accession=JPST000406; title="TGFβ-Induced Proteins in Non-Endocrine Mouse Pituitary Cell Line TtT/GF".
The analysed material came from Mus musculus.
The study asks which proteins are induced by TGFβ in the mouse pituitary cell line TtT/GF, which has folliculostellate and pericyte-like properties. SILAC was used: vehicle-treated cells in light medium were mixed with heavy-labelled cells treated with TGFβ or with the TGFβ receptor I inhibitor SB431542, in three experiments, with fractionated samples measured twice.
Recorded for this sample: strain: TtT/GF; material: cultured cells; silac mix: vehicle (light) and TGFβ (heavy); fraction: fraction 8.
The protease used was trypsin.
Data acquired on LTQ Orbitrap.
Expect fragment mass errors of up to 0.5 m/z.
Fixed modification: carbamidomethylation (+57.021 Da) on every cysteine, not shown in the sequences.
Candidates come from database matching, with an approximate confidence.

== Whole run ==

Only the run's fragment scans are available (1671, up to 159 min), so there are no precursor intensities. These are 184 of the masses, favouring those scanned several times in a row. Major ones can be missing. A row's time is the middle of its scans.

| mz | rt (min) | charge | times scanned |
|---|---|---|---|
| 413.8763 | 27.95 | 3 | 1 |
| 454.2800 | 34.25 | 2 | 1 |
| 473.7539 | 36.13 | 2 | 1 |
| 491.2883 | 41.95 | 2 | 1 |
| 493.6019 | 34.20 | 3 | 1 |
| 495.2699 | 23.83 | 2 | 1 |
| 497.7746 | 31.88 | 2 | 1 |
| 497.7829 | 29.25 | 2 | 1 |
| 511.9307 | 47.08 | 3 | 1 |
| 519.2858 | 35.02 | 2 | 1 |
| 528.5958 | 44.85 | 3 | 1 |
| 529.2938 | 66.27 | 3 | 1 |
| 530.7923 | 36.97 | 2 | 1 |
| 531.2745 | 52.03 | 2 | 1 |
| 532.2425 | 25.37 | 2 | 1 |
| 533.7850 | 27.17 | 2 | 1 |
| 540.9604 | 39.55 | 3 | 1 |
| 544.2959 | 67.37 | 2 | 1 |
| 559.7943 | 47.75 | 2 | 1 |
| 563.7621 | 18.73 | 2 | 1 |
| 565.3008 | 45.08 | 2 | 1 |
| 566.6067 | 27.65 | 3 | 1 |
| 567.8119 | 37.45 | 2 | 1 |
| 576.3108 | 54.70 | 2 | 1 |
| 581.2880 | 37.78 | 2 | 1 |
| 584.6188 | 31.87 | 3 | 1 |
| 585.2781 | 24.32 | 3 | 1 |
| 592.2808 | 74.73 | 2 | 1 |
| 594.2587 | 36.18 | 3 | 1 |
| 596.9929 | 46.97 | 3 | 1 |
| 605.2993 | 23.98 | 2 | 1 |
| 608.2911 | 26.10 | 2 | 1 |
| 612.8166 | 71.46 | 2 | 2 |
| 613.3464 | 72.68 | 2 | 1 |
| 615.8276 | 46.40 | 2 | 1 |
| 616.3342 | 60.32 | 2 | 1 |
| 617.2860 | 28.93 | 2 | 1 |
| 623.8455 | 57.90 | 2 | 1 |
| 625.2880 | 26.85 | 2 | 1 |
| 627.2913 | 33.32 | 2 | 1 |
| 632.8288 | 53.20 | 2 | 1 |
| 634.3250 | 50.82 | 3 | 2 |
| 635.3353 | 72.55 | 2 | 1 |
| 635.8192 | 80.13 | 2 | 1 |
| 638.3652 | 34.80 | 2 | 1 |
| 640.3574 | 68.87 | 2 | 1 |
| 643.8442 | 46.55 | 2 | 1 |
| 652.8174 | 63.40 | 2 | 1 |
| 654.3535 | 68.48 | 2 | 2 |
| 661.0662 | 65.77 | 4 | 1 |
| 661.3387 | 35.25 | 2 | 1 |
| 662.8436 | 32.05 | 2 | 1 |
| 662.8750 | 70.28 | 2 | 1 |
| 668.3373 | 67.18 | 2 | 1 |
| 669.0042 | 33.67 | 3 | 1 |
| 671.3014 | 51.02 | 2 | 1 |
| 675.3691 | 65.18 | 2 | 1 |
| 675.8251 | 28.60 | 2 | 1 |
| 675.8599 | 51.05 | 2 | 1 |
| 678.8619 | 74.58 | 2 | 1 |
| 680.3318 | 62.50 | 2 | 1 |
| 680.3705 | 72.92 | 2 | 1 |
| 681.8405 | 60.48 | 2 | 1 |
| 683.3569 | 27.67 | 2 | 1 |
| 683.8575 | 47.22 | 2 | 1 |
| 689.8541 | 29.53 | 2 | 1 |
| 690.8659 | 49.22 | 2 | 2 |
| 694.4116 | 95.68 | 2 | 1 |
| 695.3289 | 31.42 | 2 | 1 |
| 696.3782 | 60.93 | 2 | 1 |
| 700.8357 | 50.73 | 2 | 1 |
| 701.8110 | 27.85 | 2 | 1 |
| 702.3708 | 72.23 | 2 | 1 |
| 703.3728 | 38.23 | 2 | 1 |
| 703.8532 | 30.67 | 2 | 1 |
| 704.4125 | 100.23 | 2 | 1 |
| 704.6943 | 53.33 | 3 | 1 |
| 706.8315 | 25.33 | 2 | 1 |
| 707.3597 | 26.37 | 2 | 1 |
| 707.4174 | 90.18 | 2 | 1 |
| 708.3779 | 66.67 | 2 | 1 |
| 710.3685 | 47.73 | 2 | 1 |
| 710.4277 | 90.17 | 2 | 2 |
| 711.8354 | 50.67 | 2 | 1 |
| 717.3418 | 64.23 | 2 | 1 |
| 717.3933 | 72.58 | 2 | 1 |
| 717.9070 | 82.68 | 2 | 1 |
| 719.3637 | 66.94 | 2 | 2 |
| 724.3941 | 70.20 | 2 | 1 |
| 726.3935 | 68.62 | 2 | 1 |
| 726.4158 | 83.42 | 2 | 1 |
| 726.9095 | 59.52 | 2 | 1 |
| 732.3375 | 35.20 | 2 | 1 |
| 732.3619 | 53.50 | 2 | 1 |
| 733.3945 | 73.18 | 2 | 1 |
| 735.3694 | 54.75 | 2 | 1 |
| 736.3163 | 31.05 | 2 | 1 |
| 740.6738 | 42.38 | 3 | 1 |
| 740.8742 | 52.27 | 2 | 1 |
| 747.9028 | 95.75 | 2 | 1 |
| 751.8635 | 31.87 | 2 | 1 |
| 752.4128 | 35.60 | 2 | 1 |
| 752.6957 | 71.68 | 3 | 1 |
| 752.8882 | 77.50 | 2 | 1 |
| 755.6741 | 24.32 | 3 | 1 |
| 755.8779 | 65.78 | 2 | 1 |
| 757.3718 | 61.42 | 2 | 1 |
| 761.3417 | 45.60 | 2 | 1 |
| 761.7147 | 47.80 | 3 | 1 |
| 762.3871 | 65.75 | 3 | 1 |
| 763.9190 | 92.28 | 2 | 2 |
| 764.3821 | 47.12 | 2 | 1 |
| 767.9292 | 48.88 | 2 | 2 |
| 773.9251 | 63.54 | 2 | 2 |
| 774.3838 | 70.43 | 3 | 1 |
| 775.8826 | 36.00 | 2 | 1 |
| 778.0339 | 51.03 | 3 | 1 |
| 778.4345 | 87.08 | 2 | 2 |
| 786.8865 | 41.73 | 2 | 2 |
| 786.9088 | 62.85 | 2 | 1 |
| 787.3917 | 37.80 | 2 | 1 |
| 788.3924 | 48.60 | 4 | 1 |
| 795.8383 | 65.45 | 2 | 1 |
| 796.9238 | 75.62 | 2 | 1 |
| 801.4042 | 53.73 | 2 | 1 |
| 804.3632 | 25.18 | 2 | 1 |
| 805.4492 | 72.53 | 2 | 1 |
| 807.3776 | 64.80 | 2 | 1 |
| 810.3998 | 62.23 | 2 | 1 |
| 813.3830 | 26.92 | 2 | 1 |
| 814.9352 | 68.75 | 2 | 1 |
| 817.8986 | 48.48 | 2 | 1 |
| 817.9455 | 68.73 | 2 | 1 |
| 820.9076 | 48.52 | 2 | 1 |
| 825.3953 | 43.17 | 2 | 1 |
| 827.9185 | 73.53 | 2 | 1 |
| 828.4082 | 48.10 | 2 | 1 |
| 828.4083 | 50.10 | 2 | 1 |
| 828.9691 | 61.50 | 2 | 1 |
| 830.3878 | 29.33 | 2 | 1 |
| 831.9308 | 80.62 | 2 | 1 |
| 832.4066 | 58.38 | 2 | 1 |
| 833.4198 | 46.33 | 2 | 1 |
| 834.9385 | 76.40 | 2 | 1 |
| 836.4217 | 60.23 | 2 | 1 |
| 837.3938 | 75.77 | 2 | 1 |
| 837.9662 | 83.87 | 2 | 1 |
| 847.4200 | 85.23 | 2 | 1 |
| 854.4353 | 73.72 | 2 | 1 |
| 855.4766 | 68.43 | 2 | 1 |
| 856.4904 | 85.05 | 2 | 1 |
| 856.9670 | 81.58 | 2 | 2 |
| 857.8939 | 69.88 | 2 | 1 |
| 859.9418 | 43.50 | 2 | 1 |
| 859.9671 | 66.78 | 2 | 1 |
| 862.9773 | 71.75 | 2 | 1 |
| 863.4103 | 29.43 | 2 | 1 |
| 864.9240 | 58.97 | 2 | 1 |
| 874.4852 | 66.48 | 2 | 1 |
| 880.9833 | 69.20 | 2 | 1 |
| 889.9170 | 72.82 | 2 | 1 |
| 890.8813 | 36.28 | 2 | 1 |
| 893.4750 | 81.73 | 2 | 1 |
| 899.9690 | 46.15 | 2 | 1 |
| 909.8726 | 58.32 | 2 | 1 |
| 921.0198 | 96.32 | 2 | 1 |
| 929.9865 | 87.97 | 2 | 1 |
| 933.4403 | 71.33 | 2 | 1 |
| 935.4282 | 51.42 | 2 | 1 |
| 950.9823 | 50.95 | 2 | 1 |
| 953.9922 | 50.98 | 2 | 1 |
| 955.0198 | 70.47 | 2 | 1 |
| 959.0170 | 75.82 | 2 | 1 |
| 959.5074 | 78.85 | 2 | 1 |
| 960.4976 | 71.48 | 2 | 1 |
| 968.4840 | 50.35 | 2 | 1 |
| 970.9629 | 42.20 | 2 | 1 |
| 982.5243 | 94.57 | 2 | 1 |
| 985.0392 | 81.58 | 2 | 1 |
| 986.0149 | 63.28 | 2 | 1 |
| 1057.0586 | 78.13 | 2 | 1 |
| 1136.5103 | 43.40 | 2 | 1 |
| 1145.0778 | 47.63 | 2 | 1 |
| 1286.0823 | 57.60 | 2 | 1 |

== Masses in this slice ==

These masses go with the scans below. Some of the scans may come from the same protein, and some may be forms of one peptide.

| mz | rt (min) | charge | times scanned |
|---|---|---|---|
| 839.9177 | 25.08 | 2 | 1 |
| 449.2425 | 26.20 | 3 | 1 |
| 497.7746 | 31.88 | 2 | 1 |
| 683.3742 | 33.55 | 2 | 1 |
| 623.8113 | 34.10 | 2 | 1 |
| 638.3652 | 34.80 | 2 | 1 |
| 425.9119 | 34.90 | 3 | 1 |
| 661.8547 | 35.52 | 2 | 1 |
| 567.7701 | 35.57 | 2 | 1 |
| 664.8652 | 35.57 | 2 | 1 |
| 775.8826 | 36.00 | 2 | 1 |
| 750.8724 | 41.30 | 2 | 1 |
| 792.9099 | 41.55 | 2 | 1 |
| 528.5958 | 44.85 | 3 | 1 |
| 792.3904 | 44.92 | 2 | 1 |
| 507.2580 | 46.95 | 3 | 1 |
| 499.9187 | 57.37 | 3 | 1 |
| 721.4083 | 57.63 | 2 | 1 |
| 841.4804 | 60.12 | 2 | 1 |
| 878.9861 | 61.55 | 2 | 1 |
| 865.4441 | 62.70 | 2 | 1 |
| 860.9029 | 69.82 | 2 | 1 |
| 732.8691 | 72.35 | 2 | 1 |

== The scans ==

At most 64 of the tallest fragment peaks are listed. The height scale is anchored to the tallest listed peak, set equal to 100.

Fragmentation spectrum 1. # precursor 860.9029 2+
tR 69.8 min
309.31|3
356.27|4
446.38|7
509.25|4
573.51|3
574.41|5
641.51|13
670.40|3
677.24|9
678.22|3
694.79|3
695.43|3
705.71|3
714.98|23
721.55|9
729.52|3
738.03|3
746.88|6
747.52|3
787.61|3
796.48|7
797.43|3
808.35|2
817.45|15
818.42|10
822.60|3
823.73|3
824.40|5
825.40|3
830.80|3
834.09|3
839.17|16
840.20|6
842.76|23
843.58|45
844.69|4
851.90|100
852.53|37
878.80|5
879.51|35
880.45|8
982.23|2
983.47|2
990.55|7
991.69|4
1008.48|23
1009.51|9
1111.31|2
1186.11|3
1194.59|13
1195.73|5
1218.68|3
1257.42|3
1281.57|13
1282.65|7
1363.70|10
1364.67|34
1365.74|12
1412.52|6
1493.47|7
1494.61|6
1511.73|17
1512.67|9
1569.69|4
Leading candidate: EYFSWEGTFQHVGK(+6)
Estimated probability: 0.99
Protein: Elongation factor 1-gamma (Eef1g, Q9D8N0)
Fragment matches:
y3	309.31
y4	446.38
b4-18	509.25
y5	574.41
y11^2	641.51
b5-18	695.43
y12^2	714.98
y6	721.55
y13^2	796.48
y7	822.60
b6-18	824.40
b6-18 13C	825.40
p-18^2	851.90
y8	879.51
y8 13C	880.45
y9-18	990.55
y9-18 13C	991.69
y9	1008.48
y9 13C	1009.51
y10	1194.59
y10 13C	1195.73
b10-18	1257.42
y11	1281.57
y11 13C	1282.65
b11	1412.52
b12	1511.73
b12 13C	1512.67

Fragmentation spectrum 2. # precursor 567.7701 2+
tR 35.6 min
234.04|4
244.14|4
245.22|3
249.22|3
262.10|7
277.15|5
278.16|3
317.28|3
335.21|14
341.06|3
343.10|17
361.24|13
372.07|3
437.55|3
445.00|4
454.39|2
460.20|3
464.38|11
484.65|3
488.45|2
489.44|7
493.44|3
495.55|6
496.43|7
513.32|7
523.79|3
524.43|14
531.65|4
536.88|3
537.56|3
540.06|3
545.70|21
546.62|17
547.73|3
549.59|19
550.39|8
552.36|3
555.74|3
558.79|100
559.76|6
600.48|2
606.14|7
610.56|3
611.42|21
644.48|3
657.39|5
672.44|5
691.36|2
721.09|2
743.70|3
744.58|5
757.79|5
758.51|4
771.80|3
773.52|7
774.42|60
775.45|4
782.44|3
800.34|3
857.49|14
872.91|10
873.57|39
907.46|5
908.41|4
Leading candidate: CTVYFEGPR(+6)
Estimated probability: 0.99
Protein: Prolow-density lipoprotein receptor-related protein 1 (Lrp1, Q91ZX7)
Fragment matches:
b2-18	244.14
b2	262.10
y3-18	317.28
y3	335.21
b3-18	343.10
b3	361.24
y4	464.38
b4	524.43
p-18^2	558.79
y5	611.42
y6	774.42
y6 13C	775.45
b6-18	782.44
b6	800.34
b7	857.49
y7	873.57

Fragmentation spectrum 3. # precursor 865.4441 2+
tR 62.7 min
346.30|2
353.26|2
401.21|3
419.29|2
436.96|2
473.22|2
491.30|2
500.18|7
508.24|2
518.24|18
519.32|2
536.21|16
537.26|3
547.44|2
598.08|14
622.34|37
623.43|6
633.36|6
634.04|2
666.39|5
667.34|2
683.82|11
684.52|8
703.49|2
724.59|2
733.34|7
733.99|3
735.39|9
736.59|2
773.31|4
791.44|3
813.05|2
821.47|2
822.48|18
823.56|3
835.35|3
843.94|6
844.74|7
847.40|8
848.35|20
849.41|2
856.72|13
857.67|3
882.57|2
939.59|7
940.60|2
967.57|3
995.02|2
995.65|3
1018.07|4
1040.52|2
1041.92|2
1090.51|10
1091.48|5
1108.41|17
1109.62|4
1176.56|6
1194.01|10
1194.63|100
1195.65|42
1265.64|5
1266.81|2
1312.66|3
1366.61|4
Leading candidate: TYVTAPGTGFLPGDTAR(+6)
Estimated probability: 0.99
Protein: tRNA N6-adenosine threonylcarbamoyltransferase (Osgep, Q8BWU5)
Fragment matches:
b3-18	346.30
y3	353.26
b5-18	518.24
b5-18 13C	519.32
b5	536.21
b5 13C	537.26
y12^2	598.08
y6	622.34
y6 13C	623.43
b6	633.36
y14^2	683.82
y15^2	733.34
y7	735.39
y7 13C	736.59
b8-18	773.31
b8	791.44
b9	848.35
b9 13C	849.41
p-18^2	856.72
y8	882.57
y9	939.59
y9 13C	940.60
a10	967.57
b10	995.65
b11-18	1090.51
b11-18 13C	1091.48
b11	1108.41
y12-18	1176.56
y12	1194.63
y12 13C	1195.65
y13	1265.64
y13 13C	1266.81
y14	1366.61

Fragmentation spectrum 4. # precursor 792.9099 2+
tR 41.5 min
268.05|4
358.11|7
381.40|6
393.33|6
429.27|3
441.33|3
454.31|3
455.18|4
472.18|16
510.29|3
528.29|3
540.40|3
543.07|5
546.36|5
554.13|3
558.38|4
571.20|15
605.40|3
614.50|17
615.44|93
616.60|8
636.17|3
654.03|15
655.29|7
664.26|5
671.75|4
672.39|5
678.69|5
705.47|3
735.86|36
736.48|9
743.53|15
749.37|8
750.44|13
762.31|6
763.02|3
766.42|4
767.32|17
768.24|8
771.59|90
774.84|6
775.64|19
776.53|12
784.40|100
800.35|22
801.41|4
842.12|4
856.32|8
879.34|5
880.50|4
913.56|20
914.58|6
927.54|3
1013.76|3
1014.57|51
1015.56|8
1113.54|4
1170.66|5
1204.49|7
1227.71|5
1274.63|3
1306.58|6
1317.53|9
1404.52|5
Leading candidate: DIQDVNVEEEK(+6)VR(+6)
Estimated probability: 0.90
Protein: Cytochrome b-245 chaperone 1 (Cybc1, Q3TYS2)
Fragment matches:
b4-18	454.31
b4-17	455.18
b4	472.18
b5	571.20
y5-17	655.29
y5	672.39
y12^2	735.86
b7-18	766.42
b7-17	767.32
b7-17 13C	768.24
b8	913.56
b8 13C	914.58
y8	1014.57
y8 13C	1015.56
y9	1113.54

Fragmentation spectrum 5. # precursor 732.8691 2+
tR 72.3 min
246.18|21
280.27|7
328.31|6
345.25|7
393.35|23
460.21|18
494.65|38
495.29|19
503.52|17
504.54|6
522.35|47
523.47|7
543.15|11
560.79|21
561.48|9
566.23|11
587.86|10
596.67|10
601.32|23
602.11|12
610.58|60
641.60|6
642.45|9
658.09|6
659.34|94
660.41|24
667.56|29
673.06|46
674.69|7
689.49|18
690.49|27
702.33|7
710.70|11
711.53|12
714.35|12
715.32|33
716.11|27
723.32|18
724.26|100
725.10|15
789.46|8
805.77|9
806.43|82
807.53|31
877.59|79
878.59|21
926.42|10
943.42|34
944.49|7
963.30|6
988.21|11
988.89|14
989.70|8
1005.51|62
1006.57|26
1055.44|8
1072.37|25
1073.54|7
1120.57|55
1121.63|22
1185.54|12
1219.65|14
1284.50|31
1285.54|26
Leading candidate: MNVDQAFHELVR(+6)
Estimated probability: 0.99
Protein: Ras-related protein R-Ras2 (Rras2, P62071)
Fragment matches:
b2	246.18
y2	280.27
b3-17	328.31
b3	345.25
y3	393.35
b4	460.21
y8^2	503.52
y4	522.35
y4 13C	523.47
y9^2	560.79
y10^2	610.58
y5-17 or b6-17	642.45
y5 or b6	659.34
y11^2	667.56
p-18^2	724.26
y6-17 or b7-17	789.46
y6	806.43
y6 13C	807.53
y7	877.59
y7 13C	878.59
b8-17	926.42
b8	943.42
b8 13C	944.49
y8	1005.51
y8 13C	1006.57
b9-17	1055.44
b9	1072.37
b9 13C	1073.54
y9	1120.57
y9 13C	1121.63
b10	1185.54
y10	1219.65
b11	1284.50
b11 13C	1285.54

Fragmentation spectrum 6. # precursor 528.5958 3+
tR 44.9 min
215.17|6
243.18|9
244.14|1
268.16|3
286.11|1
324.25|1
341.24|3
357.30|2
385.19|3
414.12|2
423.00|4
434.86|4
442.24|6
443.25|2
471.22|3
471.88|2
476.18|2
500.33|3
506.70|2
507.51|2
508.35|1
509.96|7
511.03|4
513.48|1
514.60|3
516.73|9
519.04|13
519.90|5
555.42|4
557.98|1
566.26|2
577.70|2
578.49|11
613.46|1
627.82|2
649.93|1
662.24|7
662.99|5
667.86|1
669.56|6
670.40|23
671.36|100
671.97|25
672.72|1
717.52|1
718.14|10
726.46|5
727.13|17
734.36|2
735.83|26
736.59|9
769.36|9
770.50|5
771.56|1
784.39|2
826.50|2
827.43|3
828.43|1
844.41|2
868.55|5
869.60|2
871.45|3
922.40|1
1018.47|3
Leading candidate: IESVHFSDQFSGPK(+6)
Estimated probability: 0.99
Protein: PAT complex subunit CCDC47 (Ccdc47, Q9D024)
Fragment matches:
b2	243.18
y9^2	509.96
y10^2	578.49
y6	669.56
y12^2	671.36
y13-18^2	727.13
y13^2	735.83
y7	784.39
y8	871.45
y9	1018.47

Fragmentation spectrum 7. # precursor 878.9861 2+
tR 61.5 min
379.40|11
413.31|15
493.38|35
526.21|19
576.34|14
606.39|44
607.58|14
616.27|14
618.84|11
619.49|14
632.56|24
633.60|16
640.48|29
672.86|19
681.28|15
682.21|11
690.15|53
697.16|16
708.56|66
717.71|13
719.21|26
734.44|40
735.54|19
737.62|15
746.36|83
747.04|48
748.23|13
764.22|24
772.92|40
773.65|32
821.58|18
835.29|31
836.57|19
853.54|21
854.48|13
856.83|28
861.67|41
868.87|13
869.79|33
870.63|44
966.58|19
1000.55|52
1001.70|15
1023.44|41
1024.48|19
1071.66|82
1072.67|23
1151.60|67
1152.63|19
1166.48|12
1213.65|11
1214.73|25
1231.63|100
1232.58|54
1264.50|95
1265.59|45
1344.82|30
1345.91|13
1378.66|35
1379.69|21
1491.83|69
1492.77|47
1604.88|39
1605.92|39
Leading candidate: LVEALCAEHQINLIK(+6)
Estimated probability: 0.99
Protein: Small ribosomal subunit protein eS12 (Rps12, P63323)
Fragment matches:
y3	379.40
b4	413.31
y4	493.38
b5	526.21
b10^2	576.34
y5	606.39
y5 13C	607.58
y10^2	616.27
y11^2	672.86
y12^2	708.56
y6	734.44
y6 13C	735.54
b13^2	746.36
y13^2	772.92
y7-18	853.54
p-18^2	869.79
y8	1000.55
y8 13C	1001.70
b9	1023.44
b9 13C	1024.48
y9	1071.66
y9 13C	1072.67
b10	1151.60
b10 13C	1152.63
y10-18	1213.65
y10	1231.63
y10 13C	1232.58
b11	1264.50
b11 13C	1265.59
y11	1344.82
y11 13C	1345.91
b12	1378.66
b12 13C	1379.69
b13	1491.83
b13 13C	1492.77
b14	1604.88
b14 13C	1605.92

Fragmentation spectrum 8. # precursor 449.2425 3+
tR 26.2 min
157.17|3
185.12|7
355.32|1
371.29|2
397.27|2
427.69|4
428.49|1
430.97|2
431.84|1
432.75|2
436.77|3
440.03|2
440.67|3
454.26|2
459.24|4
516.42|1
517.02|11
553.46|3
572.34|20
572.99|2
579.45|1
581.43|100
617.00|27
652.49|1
Leading candidate: LAEDGAHVVVSSR(+6)
Estimated probability: 0.99
Protein: Dehydrogenase/reductase SDR family member 4 (Dhrs4, Q99LB2)
Fragment matches:
a2	157.17
b2	185.12
y8^2	430.97
y9^2	459.24
y10^2	517.02
y5	553.46
y11-18^2	572.34
y11^2	581.43
y12^2	617.00
y6	652.49

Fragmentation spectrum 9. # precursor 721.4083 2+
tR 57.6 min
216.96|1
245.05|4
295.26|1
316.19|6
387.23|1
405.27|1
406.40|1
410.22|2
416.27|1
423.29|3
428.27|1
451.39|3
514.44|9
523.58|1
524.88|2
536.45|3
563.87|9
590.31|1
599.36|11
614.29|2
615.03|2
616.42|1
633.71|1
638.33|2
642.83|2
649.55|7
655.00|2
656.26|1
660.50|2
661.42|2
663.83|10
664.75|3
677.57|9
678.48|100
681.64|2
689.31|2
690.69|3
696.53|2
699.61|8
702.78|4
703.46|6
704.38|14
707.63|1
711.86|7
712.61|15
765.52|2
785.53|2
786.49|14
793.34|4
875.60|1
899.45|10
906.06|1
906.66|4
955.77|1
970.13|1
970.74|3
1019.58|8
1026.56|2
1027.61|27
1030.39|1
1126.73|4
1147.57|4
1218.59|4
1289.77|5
Leading candidate: DEAVGALHLIQAAK(+6)
Estimated probability: 0.99
Protein: Bifunctional UDP-N-acetylglucosamine 2-epimerase/N-acetylmannosamine kinase (Gne, Q91WG8)
Fragment matches:
b2	245.05
b3	316.19
y4	423.29
y10^2	514.44
y5	536.45
y11^2	563.87
y12^2	599.36
y6	649.55
y13^2	663.83
p-18^2	712.61
y7	786.49
b8	793.34
y8	899.45
b9	906.66
y9	970.74
b10	1019.58
y10	1027.61
y11	1126.73
b11	1147.57
b12	1218.59
b13	1289.77

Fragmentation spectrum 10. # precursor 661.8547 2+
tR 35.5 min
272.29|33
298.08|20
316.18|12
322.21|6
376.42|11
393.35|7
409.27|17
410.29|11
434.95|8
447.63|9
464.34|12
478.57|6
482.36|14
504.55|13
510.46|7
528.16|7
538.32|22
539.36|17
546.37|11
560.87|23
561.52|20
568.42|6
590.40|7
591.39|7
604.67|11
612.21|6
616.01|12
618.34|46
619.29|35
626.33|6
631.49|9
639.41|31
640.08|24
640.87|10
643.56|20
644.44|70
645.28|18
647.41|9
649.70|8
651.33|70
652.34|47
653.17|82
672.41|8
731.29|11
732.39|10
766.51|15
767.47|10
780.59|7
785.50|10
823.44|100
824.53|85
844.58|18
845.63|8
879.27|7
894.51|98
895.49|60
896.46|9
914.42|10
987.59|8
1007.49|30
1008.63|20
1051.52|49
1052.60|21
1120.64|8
Leading candidate: TTLLAGDIEHPR
Estimated probability: 0.99
Protein: Prolow-density lipoprotein receptor-related protein 1 (Lrp1, Q91ZX7)
Fragment matches:
y2	272.29
b3	316.18
y3	409.27
b5-18	482.36
y9^2	504.55
y4	538.32
y10^2	560.87
y5	651.33
p-18^2	653.17
b7	672.41
y6	766.51
b8	785.50
y7	823.44
y8	894.51
y8 13C	895.49
b9	914.42
y9	1007.49
y9 13C	1008.63
b10	1051.52
b10 13C	1052.60
y10	1120.64

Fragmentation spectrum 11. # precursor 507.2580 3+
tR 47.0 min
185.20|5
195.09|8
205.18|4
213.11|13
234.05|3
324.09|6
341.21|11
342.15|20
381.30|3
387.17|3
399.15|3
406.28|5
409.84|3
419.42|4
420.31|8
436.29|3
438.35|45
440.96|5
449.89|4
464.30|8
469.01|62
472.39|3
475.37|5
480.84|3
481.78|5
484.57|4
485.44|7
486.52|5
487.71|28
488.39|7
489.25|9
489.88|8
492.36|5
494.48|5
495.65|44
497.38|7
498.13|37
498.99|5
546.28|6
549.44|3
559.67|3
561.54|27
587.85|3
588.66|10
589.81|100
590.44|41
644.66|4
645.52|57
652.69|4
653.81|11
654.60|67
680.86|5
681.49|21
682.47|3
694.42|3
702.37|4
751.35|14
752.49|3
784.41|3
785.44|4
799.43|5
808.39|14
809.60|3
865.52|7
Leading candidate: DPEGFVGHPVNAFK(+6)
Estimated probability: 0.99
Protein: Prolyl 4-hydroxylase subunit alpha-1 (P4ha1, Q60715)
Fragment matches:
a2	185.20
b2-18	195.09
b2	213.11
y6^2	341.21
b3	342.15
b4	399.15
y7^2	409.84
b8^2	420.31
y8^2	438.35
b9^2	469.01
y4	485.44
y9^2	487.71
b5	546.28
y10^2	561.54
y11^2	589.81
b6 or y12-18^2	645.52
y12^2	654.60
y6	681.49
y6 13C	682.47
b7	702.37

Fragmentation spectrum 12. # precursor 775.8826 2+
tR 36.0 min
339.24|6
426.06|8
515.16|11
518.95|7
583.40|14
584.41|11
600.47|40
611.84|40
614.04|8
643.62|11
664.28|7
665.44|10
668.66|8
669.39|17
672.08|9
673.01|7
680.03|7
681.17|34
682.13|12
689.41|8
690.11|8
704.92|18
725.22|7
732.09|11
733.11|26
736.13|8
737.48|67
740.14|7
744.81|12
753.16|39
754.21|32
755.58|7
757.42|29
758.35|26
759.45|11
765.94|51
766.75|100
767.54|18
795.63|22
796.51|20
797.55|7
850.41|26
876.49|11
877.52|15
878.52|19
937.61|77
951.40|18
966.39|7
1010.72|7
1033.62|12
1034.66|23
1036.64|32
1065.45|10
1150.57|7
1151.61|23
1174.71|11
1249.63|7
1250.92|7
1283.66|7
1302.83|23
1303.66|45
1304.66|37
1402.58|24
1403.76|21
Leading candidate: AAADADVSLHNFSAR(+6)
Estimated probability: 0.99
Protein: Proteasome assembly chaperone 4 (Psmg4, P0C7N9)
Fragment matches:
y3	339.24
y7^2	426.06
b6	515.16
y9^2	518.95
y5-17	583.40
y5	600.47
y11^2	611.84
y12^2	669.39
y13^2	704.92
y6	737.48
p-18^2	766.75
y7	850.41
y8	937.61
b10	951.40
y9	1036.64
b11	1065.45
y10	1151.61

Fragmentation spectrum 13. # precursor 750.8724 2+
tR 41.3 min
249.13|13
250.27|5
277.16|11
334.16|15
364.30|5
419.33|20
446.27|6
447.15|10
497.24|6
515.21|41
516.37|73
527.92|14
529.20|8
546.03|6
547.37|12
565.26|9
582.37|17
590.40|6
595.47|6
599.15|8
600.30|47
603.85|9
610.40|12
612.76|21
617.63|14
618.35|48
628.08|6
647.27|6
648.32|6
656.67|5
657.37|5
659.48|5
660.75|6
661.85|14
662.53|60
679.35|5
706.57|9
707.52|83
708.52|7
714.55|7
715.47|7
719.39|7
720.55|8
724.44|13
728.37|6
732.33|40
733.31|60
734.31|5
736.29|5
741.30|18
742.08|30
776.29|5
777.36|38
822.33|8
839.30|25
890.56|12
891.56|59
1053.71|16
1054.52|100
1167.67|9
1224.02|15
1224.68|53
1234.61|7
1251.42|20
Leading candidate: YLGLYNDPNSNPK(+6)
Estimated probability: 0.99
Protein: Electrogenic aspartate/glutamate antiporter SLC25A12, mitochondrial (Slc25a12, Q8BH59)
Fragment matches:
a2	249.13
b2	277.16
b3	334.16
y3	364.30
a4	419.33
y8^2	446.27
b4	447.15
y9^2	527.92
y5-18	547.37
y5	565.26
a5	582.37
y11-18^2	603.85
b5	610.40
y11^2	612.76
y6	662.53
b6	724.44
p-18^2	742.08
y7	777.36
b7-17	822.33
b7	839.30
y8	891.56
y9	1054.52
y10	1167.67
y11	1224.68
b11-17	1234.61
b11	1251.42

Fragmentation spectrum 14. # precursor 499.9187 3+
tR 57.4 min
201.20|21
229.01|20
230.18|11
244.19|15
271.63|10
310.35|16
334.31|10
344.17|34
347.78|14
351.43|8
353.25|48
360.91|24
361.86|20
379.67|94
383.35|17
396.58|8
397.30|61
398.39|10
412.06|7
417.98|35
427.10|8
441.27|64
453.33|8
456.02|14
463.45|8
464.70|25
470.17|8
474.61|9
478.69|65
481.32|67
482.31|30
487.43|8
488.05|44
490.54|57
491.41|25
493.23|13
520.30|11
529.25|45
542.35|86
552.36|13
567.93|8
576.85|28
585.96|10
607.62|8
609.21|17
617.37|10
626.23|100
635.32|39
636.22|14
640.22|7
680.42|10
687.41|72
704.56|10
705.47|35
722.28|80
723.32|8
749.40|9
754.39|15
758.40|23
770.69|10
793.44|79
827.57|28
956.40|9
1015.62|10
Leading candidate: DIVHSGLAYTMER(+6)
Estimated probability: 0.99
Protein: Glutamate dehydrogenase 1, mitochondrial (Glud1, P26443)
Fragment matches:
a2	201.20
b2	229.01
b8^2	397.30
y3	441.27
b9^2	478.69
b10-18^2	520.30
b10^2	529.25
y4	542.35
b5	552.36
y10-18^2	576.85
y10^2 or b11-18^2	585.96
b6	609.21
y11^2	635.32
y5	705.47
b7	722.28
b7 13C	723.32
y6-18	758.40
b8	793.44
b9	956.40

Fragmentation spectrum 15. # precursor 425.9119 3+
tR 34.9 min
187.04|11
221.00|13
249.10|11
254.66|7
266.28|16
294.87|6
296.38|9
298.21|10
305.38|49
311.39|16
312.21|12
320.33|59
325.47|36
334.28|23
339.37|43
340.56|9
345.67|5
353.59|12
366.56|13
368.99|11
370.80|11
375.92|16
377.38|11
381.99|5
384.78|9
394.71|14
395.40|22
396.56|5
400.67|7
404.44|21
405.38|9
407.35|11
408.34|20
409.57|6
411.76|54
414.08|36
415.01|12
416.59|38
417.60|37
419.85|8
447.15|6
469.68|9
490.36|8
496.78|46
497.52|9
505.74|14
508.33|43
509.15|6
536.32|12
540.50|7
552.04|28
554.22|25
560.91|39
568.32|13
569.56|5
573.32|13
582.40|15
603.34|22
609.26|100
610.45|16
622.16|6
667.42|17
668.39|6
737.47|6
Leading candidate: LSHETVTIELK(+6)
Estimated probability: 0.99
Protein: Small nuclear ribonucleoprotein Sm D1 (Snrpd1, P62315)
Fragment matches:
y4^2	254.66
y2	266.28
y5^2	305.38
b6^2	334.28
b7-18^2	375.92
b7^2	384.78
y3	395.40
y3 13C	396.56
y4-18	490.36
b9^2	505.74
y4	508.33
y4 13C	509.15
b5	568.32
y5	609.26
y5 13C	610.45
b6	667.42
b6 13C	668.39

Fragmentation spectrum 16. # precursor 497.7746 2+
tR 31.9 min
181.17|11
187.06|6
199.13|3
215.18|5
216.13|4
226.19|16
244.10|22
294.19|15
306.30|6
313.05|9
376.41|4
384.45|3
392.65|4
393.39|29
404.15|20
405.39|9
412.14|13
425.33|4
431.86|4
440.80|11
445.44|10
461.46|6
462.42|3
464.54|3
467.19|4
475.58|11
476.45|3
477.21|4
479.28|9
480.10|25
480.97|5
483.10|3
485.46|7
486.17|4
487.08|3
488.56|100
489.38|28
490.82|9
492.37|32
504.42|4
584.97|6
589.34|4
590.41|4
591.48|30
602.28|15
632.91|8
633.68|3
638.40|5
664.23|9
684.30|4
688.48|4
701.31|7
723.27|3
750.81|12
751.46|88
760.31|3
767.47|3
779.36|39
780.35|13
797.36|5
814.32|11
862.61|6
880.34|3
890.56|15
Leading candidate: NECVVVIR(+6)
Estimated probability: 0.99
Protein: Eukaryotic translation initiation factor 2 subunit 1 (Eif2s1, Q6ZWX6)
Fragment matches:
y1	181.17
b2-18	226.19
b2	244.10
y2	294.19
y3	393.39
b3	404.15
y7^2	440.80
b4-17	486.17
p-18^2	488.56
y4	492.37
y5	591.48
b5	602.28
b6-17	684.30
b6	701.31
y6	751.46
b7-17	797.36
b7	814.32

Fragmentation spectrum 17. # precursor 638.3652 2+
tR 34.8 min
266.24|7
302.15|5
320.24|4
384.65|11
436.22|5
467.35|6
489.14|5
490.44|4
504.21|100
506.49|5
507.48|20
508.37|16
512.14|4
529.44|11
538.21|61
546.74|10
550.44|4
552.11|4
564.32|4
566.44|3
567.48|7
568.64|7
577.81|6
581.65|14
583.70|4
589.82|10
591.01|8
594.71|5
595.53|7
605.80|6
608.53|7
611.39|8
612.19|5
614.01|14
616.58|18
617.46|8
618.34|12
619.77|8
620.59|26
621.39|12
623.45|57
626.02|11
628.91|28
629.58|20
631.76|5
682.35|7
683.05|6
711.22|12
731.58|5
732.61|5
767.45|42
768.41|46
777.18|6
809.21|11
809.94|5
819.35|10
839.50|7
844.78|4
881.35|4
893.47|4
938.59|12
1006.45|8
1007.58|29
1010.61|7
Leading candidate: LSHETVTIELK(+6)
Estimated probability: 0.99
Protein: Small nuclear ribonucleoprotein Sm D1 (Snrpd1, P62315)
Fragment matches:
y2	266.24
b3-18	320.24
b4	467.35
y4-18	490.44
y9-18^2	529.44
y9^2	538.21
p-18^2	629.58
b7	768.41
b8	881.35
y8	938.59
b9	1010.61

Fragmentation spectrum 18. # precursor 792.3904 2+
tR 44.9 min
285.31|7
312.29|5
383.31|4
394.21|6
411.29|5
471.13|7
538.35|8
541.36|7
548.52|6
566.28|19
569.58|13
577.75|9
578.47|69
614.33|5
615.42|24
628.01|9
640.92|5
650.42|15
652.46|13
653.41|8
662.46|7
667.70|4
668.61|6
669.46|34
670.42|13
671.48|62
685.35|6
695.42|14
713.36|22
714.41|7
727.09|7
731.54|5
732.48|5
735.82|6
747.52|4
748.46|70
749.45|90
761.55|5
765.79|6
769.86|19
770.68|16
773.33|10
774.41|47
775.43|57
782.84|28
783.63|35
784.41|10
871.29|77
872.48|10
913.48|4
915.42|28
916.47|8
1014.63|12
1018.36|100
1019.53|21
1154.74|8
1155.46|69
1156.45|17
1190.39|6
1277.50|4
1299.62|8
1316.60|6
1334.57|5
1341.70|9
The same neutral mass as scan 6, at another charge and at about the same time. The peaks in common include that scan's y6, y8, y9, y10^2, y12^2 and y13^2.
Leading candidate: IESVHFSDQFSGPK(+6)
Estimated probability: 0.99
Protein: PAT complex subunit CCDC47 (Ccdc47, Q9D024)
Fragment matches:
b3-18	312.29
y4	394.21
b4-18	411.29
a5	538.35
y5	541.36
b5	566.28
y10^2	578.47
y11^2	628.01
y6-17	652.46
y6	669.46
y6 13C	670.42
y12^2	671.48
a6	685.35
b6-18	695.42
b6	713.36
b6 13C	714.41
y13^2	735.82
p-18^2	783.63
y8	871.29
y8 13C	872.48
b8	915.42
b8 13C	916.47
y9	1018.36
y9 13C	1019.53
y10	1155.46
y10 13C	1156.45
b10	1190.39
b11	1277.50
b12-18	1316.60
b12	1334.57
y12	1341.70

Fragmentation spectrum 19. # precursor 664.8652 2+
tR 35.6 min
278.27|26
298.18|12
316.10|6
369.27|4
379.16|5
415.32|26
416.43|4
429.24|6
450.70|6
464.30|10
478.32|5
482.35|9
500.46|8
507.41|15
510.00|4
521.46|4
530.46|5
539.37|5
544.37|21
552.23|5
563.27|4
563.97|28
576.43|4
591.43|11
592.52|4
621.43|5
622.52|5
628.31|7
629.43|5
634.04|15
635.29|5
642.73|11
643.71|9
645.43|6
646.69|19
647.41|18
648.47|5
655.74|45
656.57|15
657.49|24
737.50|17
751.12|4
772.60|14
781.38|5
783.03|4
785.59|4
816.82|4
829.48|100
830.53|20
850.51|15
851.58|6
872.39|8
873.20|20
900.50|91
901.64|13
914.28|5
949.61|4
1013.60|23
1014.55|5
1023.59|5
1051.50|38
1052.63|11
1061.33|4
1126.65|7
Against scan 10, the neutral mass is about 6.02 Da heavier. Shared peaks include that scan's b8 and b10. Shifted by that mass: scan 10's y2 to 278.27, y3 to 415.32, y4 to 544.37, y5 to 657.49, y6 to 772.60.
Leading candidate: TTLLAGDIEHPR(+6)
Estimated probability: 0.99
Protein: Prolow-density lipoprotein receptor-related protein 1 (Lrp1, Q91ZX7)
Fragment matches:
y2	278.27
b3-18	298.18
y3	415.32
y3 13C	416.43
b4	429.24
b5-18	482.35
b5	500.46
y9^2	507.41
b6-18	539.37
y4	544.37
y10^2	563.97
p-18^2	655.74
y5	657.49
y6	772.60
b8	785.59
y7	829.48
y7 13C	830.53
y8	900.50
y8 13C	901.64
y9	1013.60
y9 13C	1014.55
a10	1023.59
b10	1051.50
b10 13C	1052.63
y10	1126.65

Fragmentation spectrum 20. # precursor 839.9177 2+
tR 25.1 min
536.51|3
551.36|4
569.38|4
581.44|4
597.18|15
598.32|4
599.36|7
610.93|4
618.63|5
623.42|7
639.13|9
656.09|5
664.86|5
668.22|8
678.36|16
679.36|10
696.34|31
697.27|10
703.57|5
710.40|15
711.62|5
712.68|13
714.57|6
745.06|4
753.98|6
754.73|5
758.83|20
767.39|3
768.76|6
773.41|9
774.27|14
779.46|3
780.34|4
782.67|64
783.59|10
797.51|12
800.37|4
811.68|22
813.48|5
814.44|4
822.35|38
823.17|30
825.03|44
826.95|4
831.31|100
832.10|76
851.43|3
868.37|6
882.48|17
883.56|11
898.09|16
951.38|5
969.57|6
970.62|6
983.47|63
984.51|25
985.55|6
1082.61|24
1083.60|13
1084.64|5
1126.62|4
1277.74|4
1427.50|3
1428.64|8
Leading candidate: DGTEGHVTATSSGAGVVK(+6)
Estimated probability: 0.99
Protein: Serine/threonine-protein kinase WNK1 (Wnk1, P83741)
Fragment matches:
b6	597.18
b6 13C	598.32
y7	623.42
y14^2	639.13
a7	668.22
b7-18	678.36
b7	696.34
b7 13C	697.27
y8	710.40
y16^2	753.98
y17-18^2	773.41
b8-18	779.46
b8-17	780.34
y17^2	782.67
b8	797.51
p-18^2	831.31
b9	868.37
y10	882.48
y10 13C	883.56
b10-18	951.38
y11	983.47
y11 13C	984.51
y12	1082.61
y12 13C	1083.60
b16	1427.50

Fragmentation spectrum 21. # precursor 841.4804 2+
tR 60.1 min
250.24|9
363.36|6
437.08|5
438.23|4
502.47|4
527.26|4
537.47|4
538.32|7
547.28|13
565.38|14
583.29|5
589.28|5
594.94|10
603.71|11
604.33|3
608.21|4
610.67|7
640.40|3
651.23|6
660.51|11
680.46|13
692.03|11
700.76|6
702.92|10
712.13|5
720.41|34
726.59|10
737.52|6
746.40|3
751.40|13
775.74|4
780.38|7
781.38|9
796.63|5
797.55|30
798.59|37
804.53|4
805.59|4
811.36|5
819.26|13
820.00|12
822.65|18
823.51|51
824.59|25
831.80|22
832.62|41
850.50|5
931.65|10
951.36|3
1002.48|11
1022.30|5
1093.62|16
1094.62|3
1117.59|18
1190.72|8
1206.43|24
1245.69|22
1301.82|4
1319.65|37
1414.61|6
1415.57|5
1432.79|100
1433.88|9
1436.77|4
Leading candidate: IEGHQDAVTAALLIPK(+6)
Estimated probability: 0.99
Protein: WD repeat and FYVE domain-containing protein 1 (Wdfy1, E9Q4P1)
Fragment matches:
y2	250.24
y3	363.36
b4	437.08
a5	537.47
b5-18	547.28
b5	565.38
y5	589.28
y6	660.51
b6	680.46
y13^2	692.03
y14^2	720.41
b7	751.40
b8	850.50
y9	931.65
b9	951.36
y10	1002.48
b11	1093.62
b11 13C	1094.62
y11	1117.59
b12	1206.43
y12	1245.69
b13-18	1301.82
b13	1319.65
b14	1432.79
b14 13C	1433.88

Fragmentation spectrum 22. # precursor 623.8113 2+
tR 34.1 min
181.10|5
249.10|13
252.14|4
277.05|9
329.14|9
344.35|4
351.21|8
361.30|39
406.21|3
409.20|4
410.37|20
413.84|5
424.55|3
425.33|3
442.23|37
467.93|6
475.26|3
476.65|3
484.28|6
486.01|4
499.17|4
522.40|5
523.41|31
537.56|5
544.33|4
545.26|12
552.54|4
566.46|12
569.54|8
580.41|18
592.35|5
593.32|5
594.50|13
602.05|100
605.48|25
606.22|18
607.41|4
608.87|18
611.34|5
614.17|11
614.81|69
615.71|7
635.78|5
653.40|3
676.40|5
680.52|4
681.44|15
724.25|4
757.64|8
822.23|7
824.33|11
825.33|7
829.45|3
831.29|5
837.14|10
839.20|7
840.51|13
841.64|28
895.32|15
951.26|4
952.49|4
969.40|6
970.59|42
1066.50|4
Leading candidate: YLECSALTQR(+6)
Estimated probability: 0.99
Protein: Ras-related C3 botulinum toxin substrate 1 (Rac1, P63001) (or a close relative)
Fragment matches:
y1	181.10
a2	249.10
b2	277.05
b3	406.21
y3	410.37
y8^2	486.01
y4	523.41
b4	566.46
y5	594.50
p-18^2	614.81
b5	653.40
y6	681.44
y7	841.64
y8-18	952.49
y8	970.59

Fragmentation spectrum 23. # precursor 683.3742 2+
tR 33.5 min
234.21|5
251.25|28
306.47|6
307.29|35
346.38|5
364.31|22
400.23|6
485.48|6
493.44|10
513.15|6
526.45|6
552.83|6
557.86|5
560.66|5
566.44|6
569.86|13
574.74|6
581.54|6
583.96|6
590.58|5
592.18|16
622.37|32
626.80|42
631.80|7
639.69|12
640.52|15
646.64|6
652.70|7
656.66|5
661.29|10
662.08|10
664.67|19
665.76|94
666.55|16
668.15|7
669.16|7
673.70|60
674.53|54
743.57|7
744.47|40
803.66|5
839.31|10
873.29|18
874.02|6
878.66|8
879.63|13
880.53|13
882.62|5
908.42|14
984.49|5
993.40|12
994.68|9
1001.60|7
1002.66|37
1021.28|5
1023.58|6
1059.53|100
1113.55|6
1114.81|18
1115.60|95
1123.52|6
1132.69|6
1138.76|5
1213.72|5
Leading candidate: LHLEEPSGPVPGK(+6)
Estimated probability: 0.99
Protein: Receptor-interacting serine/threonine-protein kinase 3 (Ripk3, Q9QZL0)
Fragment matches:
b2	251.25
y3	307.29
b3-18	346.38
b3	364.31
y5-18	485.48
b4	493.44
b5	622.37
y12^2	626.80
y8	744.47
y9	873.29
y10-18	984.49
y10	1002.66
b10	1059.53
y11	1115.60
b11-18	1138.76
b12	1213.72

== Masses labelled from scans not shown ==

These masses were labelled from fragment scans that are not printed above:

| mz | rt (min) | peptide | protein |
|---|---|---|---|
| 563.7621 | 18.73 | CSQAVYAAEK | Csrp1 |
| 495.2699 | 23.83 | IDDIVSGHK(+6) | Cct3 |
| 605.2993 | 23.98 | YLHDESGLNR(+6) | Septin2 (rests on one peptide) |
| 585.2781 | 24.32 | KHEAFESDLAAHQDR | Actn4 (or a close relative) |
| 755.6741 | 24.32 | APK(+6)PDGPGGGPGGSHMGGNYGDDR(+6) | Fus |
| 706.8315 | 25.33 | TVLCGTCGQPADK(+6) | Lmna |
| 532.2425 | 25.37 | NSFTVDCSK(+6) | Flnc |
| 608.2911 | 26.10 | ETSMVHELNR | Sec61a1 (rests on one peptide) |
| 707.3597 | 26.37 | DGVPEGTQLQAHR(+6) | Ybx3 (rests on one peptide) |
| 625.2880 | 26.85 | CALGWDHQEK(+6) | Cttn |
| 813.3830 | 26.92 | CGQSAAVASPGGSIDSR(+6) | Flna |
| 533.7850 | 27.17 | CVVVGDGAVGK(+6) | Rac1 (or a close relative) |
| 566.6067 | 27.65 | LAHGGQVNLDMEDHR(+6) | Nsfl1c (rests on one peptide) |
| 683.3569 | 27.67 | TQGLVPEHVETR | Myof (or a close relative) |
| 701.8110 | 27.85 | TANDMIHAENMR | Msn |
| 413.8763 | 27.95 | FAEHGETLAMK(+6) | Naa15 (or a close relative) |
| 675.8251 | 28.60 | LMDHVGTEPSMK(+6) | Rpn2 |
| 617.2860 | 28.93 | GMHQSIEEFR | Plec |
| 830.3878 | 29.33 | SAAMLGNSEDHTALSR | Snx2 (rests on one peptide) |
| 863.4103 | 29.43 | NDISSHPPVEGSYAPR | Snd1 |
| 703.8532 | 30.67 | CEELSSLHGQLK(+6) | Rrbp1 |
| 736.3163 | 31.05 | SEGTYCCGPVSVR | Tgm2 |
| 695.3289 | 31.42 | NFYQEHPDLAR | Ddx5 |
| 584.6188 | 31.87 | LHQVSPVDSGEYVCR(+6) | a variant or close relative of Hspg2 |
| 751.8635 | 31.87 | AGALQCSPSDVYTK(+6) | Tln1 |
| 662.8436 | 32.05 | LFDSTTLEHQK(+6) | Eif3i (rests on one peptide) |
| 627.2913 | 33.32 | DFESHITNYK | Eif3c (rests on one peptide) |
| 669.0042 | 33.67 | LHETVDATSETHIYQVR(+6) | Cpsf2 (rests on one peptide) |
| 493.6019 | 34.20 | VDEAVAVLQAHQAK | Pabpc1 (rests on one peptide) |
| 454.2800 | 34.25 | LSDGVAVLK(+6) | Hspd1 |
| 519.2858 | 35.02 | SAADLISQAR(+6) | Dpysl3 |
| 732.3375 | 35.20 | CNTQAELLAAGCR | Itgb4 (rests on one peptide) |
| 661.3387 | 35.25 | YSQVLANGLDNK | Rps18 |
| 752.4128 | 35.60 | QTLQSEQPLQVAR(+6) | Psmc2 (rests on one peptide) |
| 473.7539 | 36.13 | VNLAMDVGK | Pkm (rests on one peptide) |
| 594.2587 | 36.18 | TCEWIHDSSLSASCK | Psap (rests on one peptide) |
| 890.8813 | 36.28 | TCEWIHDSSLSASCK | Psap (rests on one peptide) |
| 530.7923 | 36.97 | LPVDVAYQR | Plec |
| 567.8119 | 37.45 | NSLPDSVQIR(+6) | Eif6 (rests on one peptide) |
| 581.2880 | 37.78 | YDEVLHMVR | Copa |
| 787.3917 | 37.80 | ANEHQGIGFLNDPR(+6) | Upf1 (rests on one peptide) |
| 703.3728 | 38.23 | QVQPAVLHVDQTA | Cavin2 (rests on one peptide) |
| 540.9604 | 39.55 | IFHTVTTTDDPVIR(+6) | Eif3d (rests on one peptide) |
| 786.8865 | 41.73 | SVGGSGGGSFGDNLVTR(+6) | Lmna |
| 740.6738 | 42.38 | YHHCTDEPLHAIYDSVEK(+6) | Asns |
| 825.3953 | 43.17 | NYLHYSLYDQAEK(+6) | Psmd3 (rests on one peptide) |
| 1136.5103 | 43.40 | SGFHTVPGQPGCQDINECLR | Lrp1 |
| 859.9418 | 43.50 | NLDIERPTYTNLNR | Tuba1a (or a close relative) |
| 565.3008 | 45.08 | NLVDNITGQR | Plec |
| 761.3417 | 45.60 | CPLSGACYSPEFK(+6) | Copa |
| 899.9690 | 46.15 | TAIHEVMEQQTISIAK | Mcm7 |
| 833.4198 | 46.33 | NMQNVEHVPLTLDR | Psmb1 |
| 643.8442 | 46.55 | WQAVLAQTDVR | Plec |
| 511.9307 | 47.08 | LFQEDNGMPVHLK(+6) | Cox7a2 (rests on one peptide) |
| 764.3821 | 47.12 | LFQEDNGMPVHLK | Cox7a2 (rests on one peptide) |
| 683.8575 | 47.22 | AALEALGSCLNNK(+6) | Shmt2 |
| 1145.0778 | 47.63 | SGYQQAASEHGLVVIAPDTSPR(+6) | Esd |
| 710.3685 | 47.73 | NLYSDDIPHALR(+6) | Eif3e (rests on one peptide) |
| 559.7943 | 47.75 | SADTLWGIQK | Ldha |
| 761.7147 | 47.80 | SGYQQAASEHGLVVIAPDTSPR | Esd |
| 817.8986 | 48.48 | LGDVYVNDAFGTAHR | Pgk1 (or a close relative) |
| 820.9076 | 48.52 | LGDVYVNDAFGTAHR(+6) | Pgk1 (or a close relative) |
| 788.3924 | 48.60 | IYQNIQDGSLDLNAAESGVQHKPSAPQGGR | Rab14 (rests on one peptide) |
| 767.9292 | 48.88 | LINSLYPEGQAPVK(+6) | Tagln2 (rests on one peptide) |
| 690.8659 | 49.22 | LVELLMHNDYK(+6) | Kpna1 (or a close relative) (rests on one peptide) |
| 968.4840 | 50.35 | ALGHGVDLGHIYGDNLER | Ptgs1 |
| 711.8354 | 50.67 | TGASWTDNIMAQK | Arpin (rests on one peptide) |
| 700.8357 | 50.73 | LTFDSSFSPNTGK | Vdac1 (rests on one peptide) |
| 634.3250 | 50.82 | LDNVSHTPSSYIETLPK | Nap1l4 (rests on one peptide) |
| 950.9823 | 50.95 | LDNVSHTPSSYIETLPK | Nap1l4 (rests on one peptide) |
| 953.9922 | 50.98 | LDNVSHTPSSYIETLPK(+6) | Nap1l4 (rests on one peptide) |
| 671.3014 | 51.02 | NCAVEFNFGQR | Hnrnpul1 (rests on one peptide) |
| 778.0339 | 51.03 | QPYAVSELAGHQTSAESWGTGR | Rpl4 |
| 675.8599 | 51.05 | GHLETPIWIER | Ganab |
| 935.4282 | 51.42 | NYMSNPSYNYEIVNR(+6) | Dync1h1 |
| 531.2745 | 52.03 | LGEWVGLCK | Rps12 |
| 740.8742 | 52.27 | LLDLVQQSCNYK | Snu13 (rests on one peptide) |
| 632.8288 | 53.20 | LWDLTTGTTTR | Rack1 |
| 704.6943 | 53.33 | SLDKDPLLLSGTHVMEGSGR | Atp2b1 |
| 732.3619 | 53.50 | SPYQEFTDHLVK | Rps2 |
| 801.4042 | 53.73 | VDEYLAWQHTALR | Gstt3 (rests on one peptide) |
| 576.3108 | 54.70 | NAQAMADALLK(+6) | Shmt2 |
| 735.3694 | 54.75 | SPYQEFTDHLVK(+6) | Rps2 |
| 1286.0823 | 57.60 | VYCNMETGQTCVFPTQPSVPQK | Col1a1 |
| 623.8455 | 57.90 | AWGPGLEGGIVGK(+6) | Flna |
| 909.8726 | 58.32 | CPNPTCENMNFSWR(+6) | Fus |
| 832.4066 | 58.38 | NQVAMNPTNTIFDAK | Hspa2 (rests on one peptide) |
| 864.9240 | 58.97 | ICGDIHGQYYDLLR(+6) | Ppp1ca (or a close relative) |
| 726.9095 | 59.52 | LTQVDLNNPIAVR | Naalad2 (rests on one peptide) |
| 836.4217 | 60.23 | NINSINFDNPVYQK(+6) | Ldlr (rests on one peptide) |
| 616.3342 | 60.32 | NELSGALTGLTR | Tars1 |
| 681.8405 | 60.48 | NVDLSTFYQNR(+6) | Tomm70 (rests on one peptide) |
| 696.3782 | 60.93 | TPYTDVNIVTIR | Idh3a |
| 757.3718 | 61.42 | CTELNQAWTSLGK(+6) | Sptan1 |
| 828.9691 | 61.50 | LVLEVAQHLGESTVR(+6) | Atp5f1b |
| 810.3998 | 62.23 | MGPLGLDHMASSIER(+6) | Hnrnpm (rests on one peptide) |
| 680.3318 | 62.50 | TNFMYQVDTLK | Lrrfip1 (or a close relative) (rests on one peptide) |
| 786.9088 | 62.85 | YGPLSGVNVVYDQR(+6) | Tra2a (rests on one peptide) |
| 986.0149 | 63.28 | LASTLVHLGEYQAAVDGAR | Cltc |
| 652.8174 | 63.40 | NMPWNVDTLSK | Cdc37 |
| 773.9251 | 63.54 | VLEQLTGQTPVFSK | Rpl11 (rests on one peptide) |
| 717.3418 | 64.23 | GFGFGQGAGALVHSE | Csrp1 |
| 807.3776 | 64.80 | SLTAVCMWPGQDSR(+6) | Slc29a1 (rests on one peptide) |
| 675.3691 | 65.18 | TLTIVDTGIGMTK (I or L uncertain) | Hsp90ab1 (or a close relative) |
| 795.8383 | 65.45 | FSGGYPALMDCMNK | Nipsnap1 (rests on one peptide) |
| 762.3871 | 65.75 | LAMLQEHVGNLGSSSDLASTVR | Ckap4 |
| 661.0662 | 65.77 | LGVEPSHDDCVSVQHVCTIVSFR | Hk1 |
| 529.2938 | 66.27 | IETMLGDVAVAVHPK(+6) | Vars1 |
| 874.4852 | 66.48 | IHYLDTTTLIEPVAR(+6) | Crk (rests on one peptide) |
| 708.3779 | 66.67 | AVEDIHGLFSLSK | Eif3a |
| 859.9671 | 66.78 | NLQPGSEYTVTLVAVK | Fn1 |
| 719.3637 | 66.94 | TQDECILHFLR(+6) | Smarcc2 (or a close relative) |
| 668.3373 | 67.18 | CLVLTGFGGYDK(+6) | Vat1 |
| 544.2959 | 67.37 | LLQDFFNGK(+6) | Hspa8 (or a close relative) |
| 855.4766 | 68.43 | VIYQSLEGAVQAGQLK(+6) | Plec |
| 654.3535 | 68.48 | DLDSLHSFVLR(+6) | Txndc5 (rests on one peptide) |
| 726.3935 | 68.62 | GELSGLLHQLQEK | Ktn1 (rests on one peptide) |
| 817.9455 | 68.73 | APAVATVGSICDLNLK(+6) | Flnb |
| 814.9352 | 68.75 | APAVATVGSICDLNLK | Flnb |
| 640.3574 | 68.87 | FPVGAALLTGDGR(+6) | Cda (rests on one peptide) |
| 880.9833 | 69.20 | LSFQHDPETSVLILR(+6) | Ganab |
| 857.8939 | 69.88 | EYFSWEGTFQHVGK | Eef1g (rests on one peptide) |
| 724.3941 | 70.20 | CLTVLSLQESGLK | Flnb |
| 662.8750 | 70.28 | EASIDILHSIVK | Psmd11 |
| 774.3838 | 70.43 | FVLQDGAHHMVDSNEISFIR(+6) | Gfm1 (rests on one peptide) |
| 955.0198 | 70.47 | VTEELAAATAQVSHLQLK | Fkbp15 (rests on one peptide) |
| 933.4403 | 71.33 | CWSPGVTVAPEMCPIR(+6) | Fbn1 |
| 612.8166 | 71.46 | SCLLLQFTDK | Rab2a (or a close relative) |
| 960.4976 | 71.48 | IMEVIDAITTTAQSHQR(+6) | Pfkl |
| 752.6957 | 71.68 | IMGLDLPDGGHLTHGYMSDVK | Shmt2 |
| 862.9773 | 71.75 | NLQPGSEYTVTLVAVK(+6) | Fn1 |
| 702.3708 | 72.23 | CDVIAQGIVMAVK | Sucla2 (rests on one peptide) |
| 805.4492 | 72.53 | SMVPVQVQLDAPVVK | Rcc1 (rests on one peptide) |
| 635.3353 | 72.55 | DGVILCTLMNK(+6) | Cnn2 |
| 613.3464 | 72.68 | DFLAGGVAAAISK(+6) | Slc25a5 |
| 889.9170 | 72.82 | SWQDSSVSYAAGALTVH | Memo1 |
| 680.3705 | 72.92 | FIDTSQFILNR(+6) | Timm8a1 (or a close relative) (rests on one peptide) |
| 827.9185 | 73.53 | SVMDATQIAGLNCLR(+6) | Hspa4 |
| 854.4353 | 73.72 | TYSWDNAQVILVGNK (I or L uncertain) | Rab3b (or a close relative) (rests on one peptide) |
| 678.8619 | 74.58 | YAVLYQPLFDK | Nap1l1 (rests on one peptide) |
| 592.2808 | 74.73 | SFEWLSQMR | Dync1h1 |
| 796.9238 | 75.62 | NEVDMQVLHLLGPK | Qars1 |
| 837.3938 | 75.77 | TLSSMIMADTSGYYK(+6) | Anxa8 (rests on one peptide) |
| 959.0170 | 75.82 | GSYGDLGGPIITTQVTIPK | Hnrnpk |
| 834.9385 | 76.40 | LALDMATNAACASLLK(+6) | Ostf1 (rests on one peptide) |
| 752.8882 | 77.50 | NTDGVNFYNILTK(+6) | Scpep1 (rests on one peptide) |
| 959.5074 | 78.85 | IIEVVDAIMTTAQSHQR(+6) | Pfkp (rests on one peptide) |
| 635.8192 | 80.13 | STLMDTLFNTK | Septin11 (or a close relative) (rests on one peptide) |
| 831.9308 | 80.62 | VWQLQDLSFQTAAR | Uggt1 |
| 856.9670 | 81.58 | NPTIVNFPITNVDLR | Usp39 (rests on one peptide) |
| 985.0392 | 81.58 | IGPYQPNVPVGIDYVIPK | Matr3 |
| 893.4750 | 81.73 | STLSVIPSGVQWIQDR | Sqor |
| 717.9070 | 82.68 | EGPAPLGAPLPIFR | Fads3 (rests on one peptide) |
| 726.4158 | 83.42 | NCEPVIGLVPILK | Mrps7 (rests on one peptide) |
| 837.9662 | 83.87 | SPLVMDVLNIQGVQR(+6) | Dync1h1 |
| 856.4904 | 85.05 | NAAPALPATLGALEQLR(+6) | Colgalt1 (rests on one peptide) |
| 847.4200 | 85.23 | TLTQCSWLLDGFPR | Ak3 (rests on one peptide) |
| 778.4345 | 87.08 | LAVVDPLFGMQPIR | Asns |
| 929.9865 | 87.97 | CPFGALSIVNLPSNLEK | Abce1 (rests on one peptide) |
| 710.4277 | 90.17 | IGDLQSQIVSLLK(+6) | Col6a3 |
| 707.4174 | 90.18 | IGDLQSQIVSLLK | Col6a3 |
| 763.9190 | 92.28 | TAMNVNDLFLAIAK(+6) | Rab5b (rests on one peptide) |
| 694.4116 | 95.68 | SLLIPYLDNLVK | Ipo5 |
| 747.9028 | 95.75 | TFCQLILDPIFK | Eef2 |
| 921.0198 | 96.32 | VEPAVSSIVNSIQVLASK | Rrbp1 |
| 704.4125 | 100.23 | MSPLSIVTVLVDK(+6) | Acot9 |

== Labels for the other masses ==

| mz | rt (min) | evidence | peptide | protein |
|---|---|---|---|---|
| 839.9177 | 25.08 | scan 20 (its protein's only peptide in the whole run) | DGTEGHVTATSSGAGVVK(+6) | Wnk1 (rests on one peptide) |
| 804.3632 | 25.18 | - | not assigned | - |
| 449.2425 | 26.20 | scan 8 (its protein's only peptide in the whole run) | LAEDGAHVVVSSR(+6) | Dhrs4 (rests on one peptide) |
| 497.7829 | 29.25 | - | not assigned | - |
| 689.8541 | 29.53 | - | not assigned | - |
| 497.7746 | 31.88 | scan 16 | NECVVVIR(+6) | Eif2s1 |
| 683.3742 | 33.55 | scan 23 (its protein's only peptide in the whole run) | LHLEEPSGPVPGK(+6) | Ripk3 (rests on one peptide) |
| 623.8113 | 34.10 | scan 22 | YLECSALTQR(+6) | Rac1 (or a close relative) |
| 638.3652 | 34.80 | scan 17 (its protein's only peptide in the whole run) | LSHETVTIELK(+6) | Snrpd1 (rests on one peptide) |
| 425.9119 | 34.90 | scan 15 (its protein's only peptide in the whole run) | LSHETVTIELK(+6) | Snrpd1 (rests on one peptide) |
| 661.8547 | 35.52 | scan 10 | TTLLAGDIEHPR | Lrp1 |
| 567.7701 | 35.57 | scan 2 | CTVYFEGPR(+6) | Lrp1 |
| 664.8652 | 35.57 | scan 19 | TTLLAGDIEHPR(+6) | Lrp1 |
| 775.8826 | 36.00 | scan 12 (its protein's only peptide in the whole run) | AAADADVSLHNFSAR(+6) | Psmg4 (rests on one peptide) |
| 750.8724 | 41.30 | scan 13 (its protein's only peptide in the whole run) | YLGLYNDPNSNPK(+6) | Slc25a12 (rests on one peptide) |
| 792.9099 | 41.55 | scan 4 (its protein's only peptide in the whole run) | DIQDVNVEEEK(+6)VR(+6) | Cybc1 (rests on one peptide) |
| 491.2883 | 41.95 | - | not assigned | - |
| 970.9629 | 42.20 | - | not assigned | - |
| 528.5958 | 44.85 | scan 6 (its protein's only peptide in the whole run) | IESVHFSDQFSGPK(+6) | Ccdc47 (rests on one peptide) |
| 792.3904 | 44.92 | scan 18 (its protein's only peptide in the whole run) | IESVHFSDQFSGPK(+6) | Ccdc47 (rests on one peptide) |
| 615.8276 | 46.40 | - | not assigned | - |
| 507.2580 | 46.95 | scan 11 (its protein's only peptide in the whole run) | DPEGFVGHPVNAFK(+6) | P4ha1 (rests on one peptide) |
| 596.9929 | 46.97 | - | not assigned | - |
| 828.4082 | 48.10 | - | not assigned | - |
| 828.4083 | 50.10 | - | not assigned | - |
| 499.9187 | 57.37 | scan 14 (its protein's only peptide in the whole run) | DIVHSGLAYTMER(+6) | Glud1 (rests on one peptide) |
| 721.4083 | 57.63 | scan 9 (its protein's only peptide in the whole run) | DEAVGALHLIQAAK(+6) | Gne (rests on one peptide) |
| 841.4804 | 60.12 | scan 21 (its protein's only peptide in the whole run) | IEGHQDAVTAALLIPK(+6) | Wdfy1 (rests on one peptide) |
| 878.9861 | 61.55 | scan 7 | LVEALCAEHQINLIK(+6) | Rps12 |
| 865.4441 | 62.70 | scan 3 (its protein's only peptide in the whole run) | TYVTAPGTGFLPGDTAR(+6) | Osgep (rests on one peptide) |
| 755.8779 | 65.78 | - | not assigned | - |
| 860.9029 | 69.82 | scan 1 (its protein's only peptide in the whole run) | EYFSWEGTFQHVGK(+6) | Eef1g (rests on one peptide) |
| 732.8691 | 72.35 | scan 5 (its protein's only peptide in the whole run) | MNVDQAFHELVR(+6) | Rras2 (rests on one peptide) |
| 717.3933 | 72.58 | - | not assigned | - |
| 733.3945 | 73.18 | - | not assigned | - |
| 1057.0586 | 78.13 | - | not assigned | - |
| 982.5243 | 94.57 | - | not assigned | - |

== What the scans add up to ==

- Scans 2, 10 and 19: 2 peptides of Prolow-density lipoprotein receptor-related protein 1 (Lrp1, Q91ZX7). These scans cover residues 1380-1391 and 4331-4339 of its 4545 residues.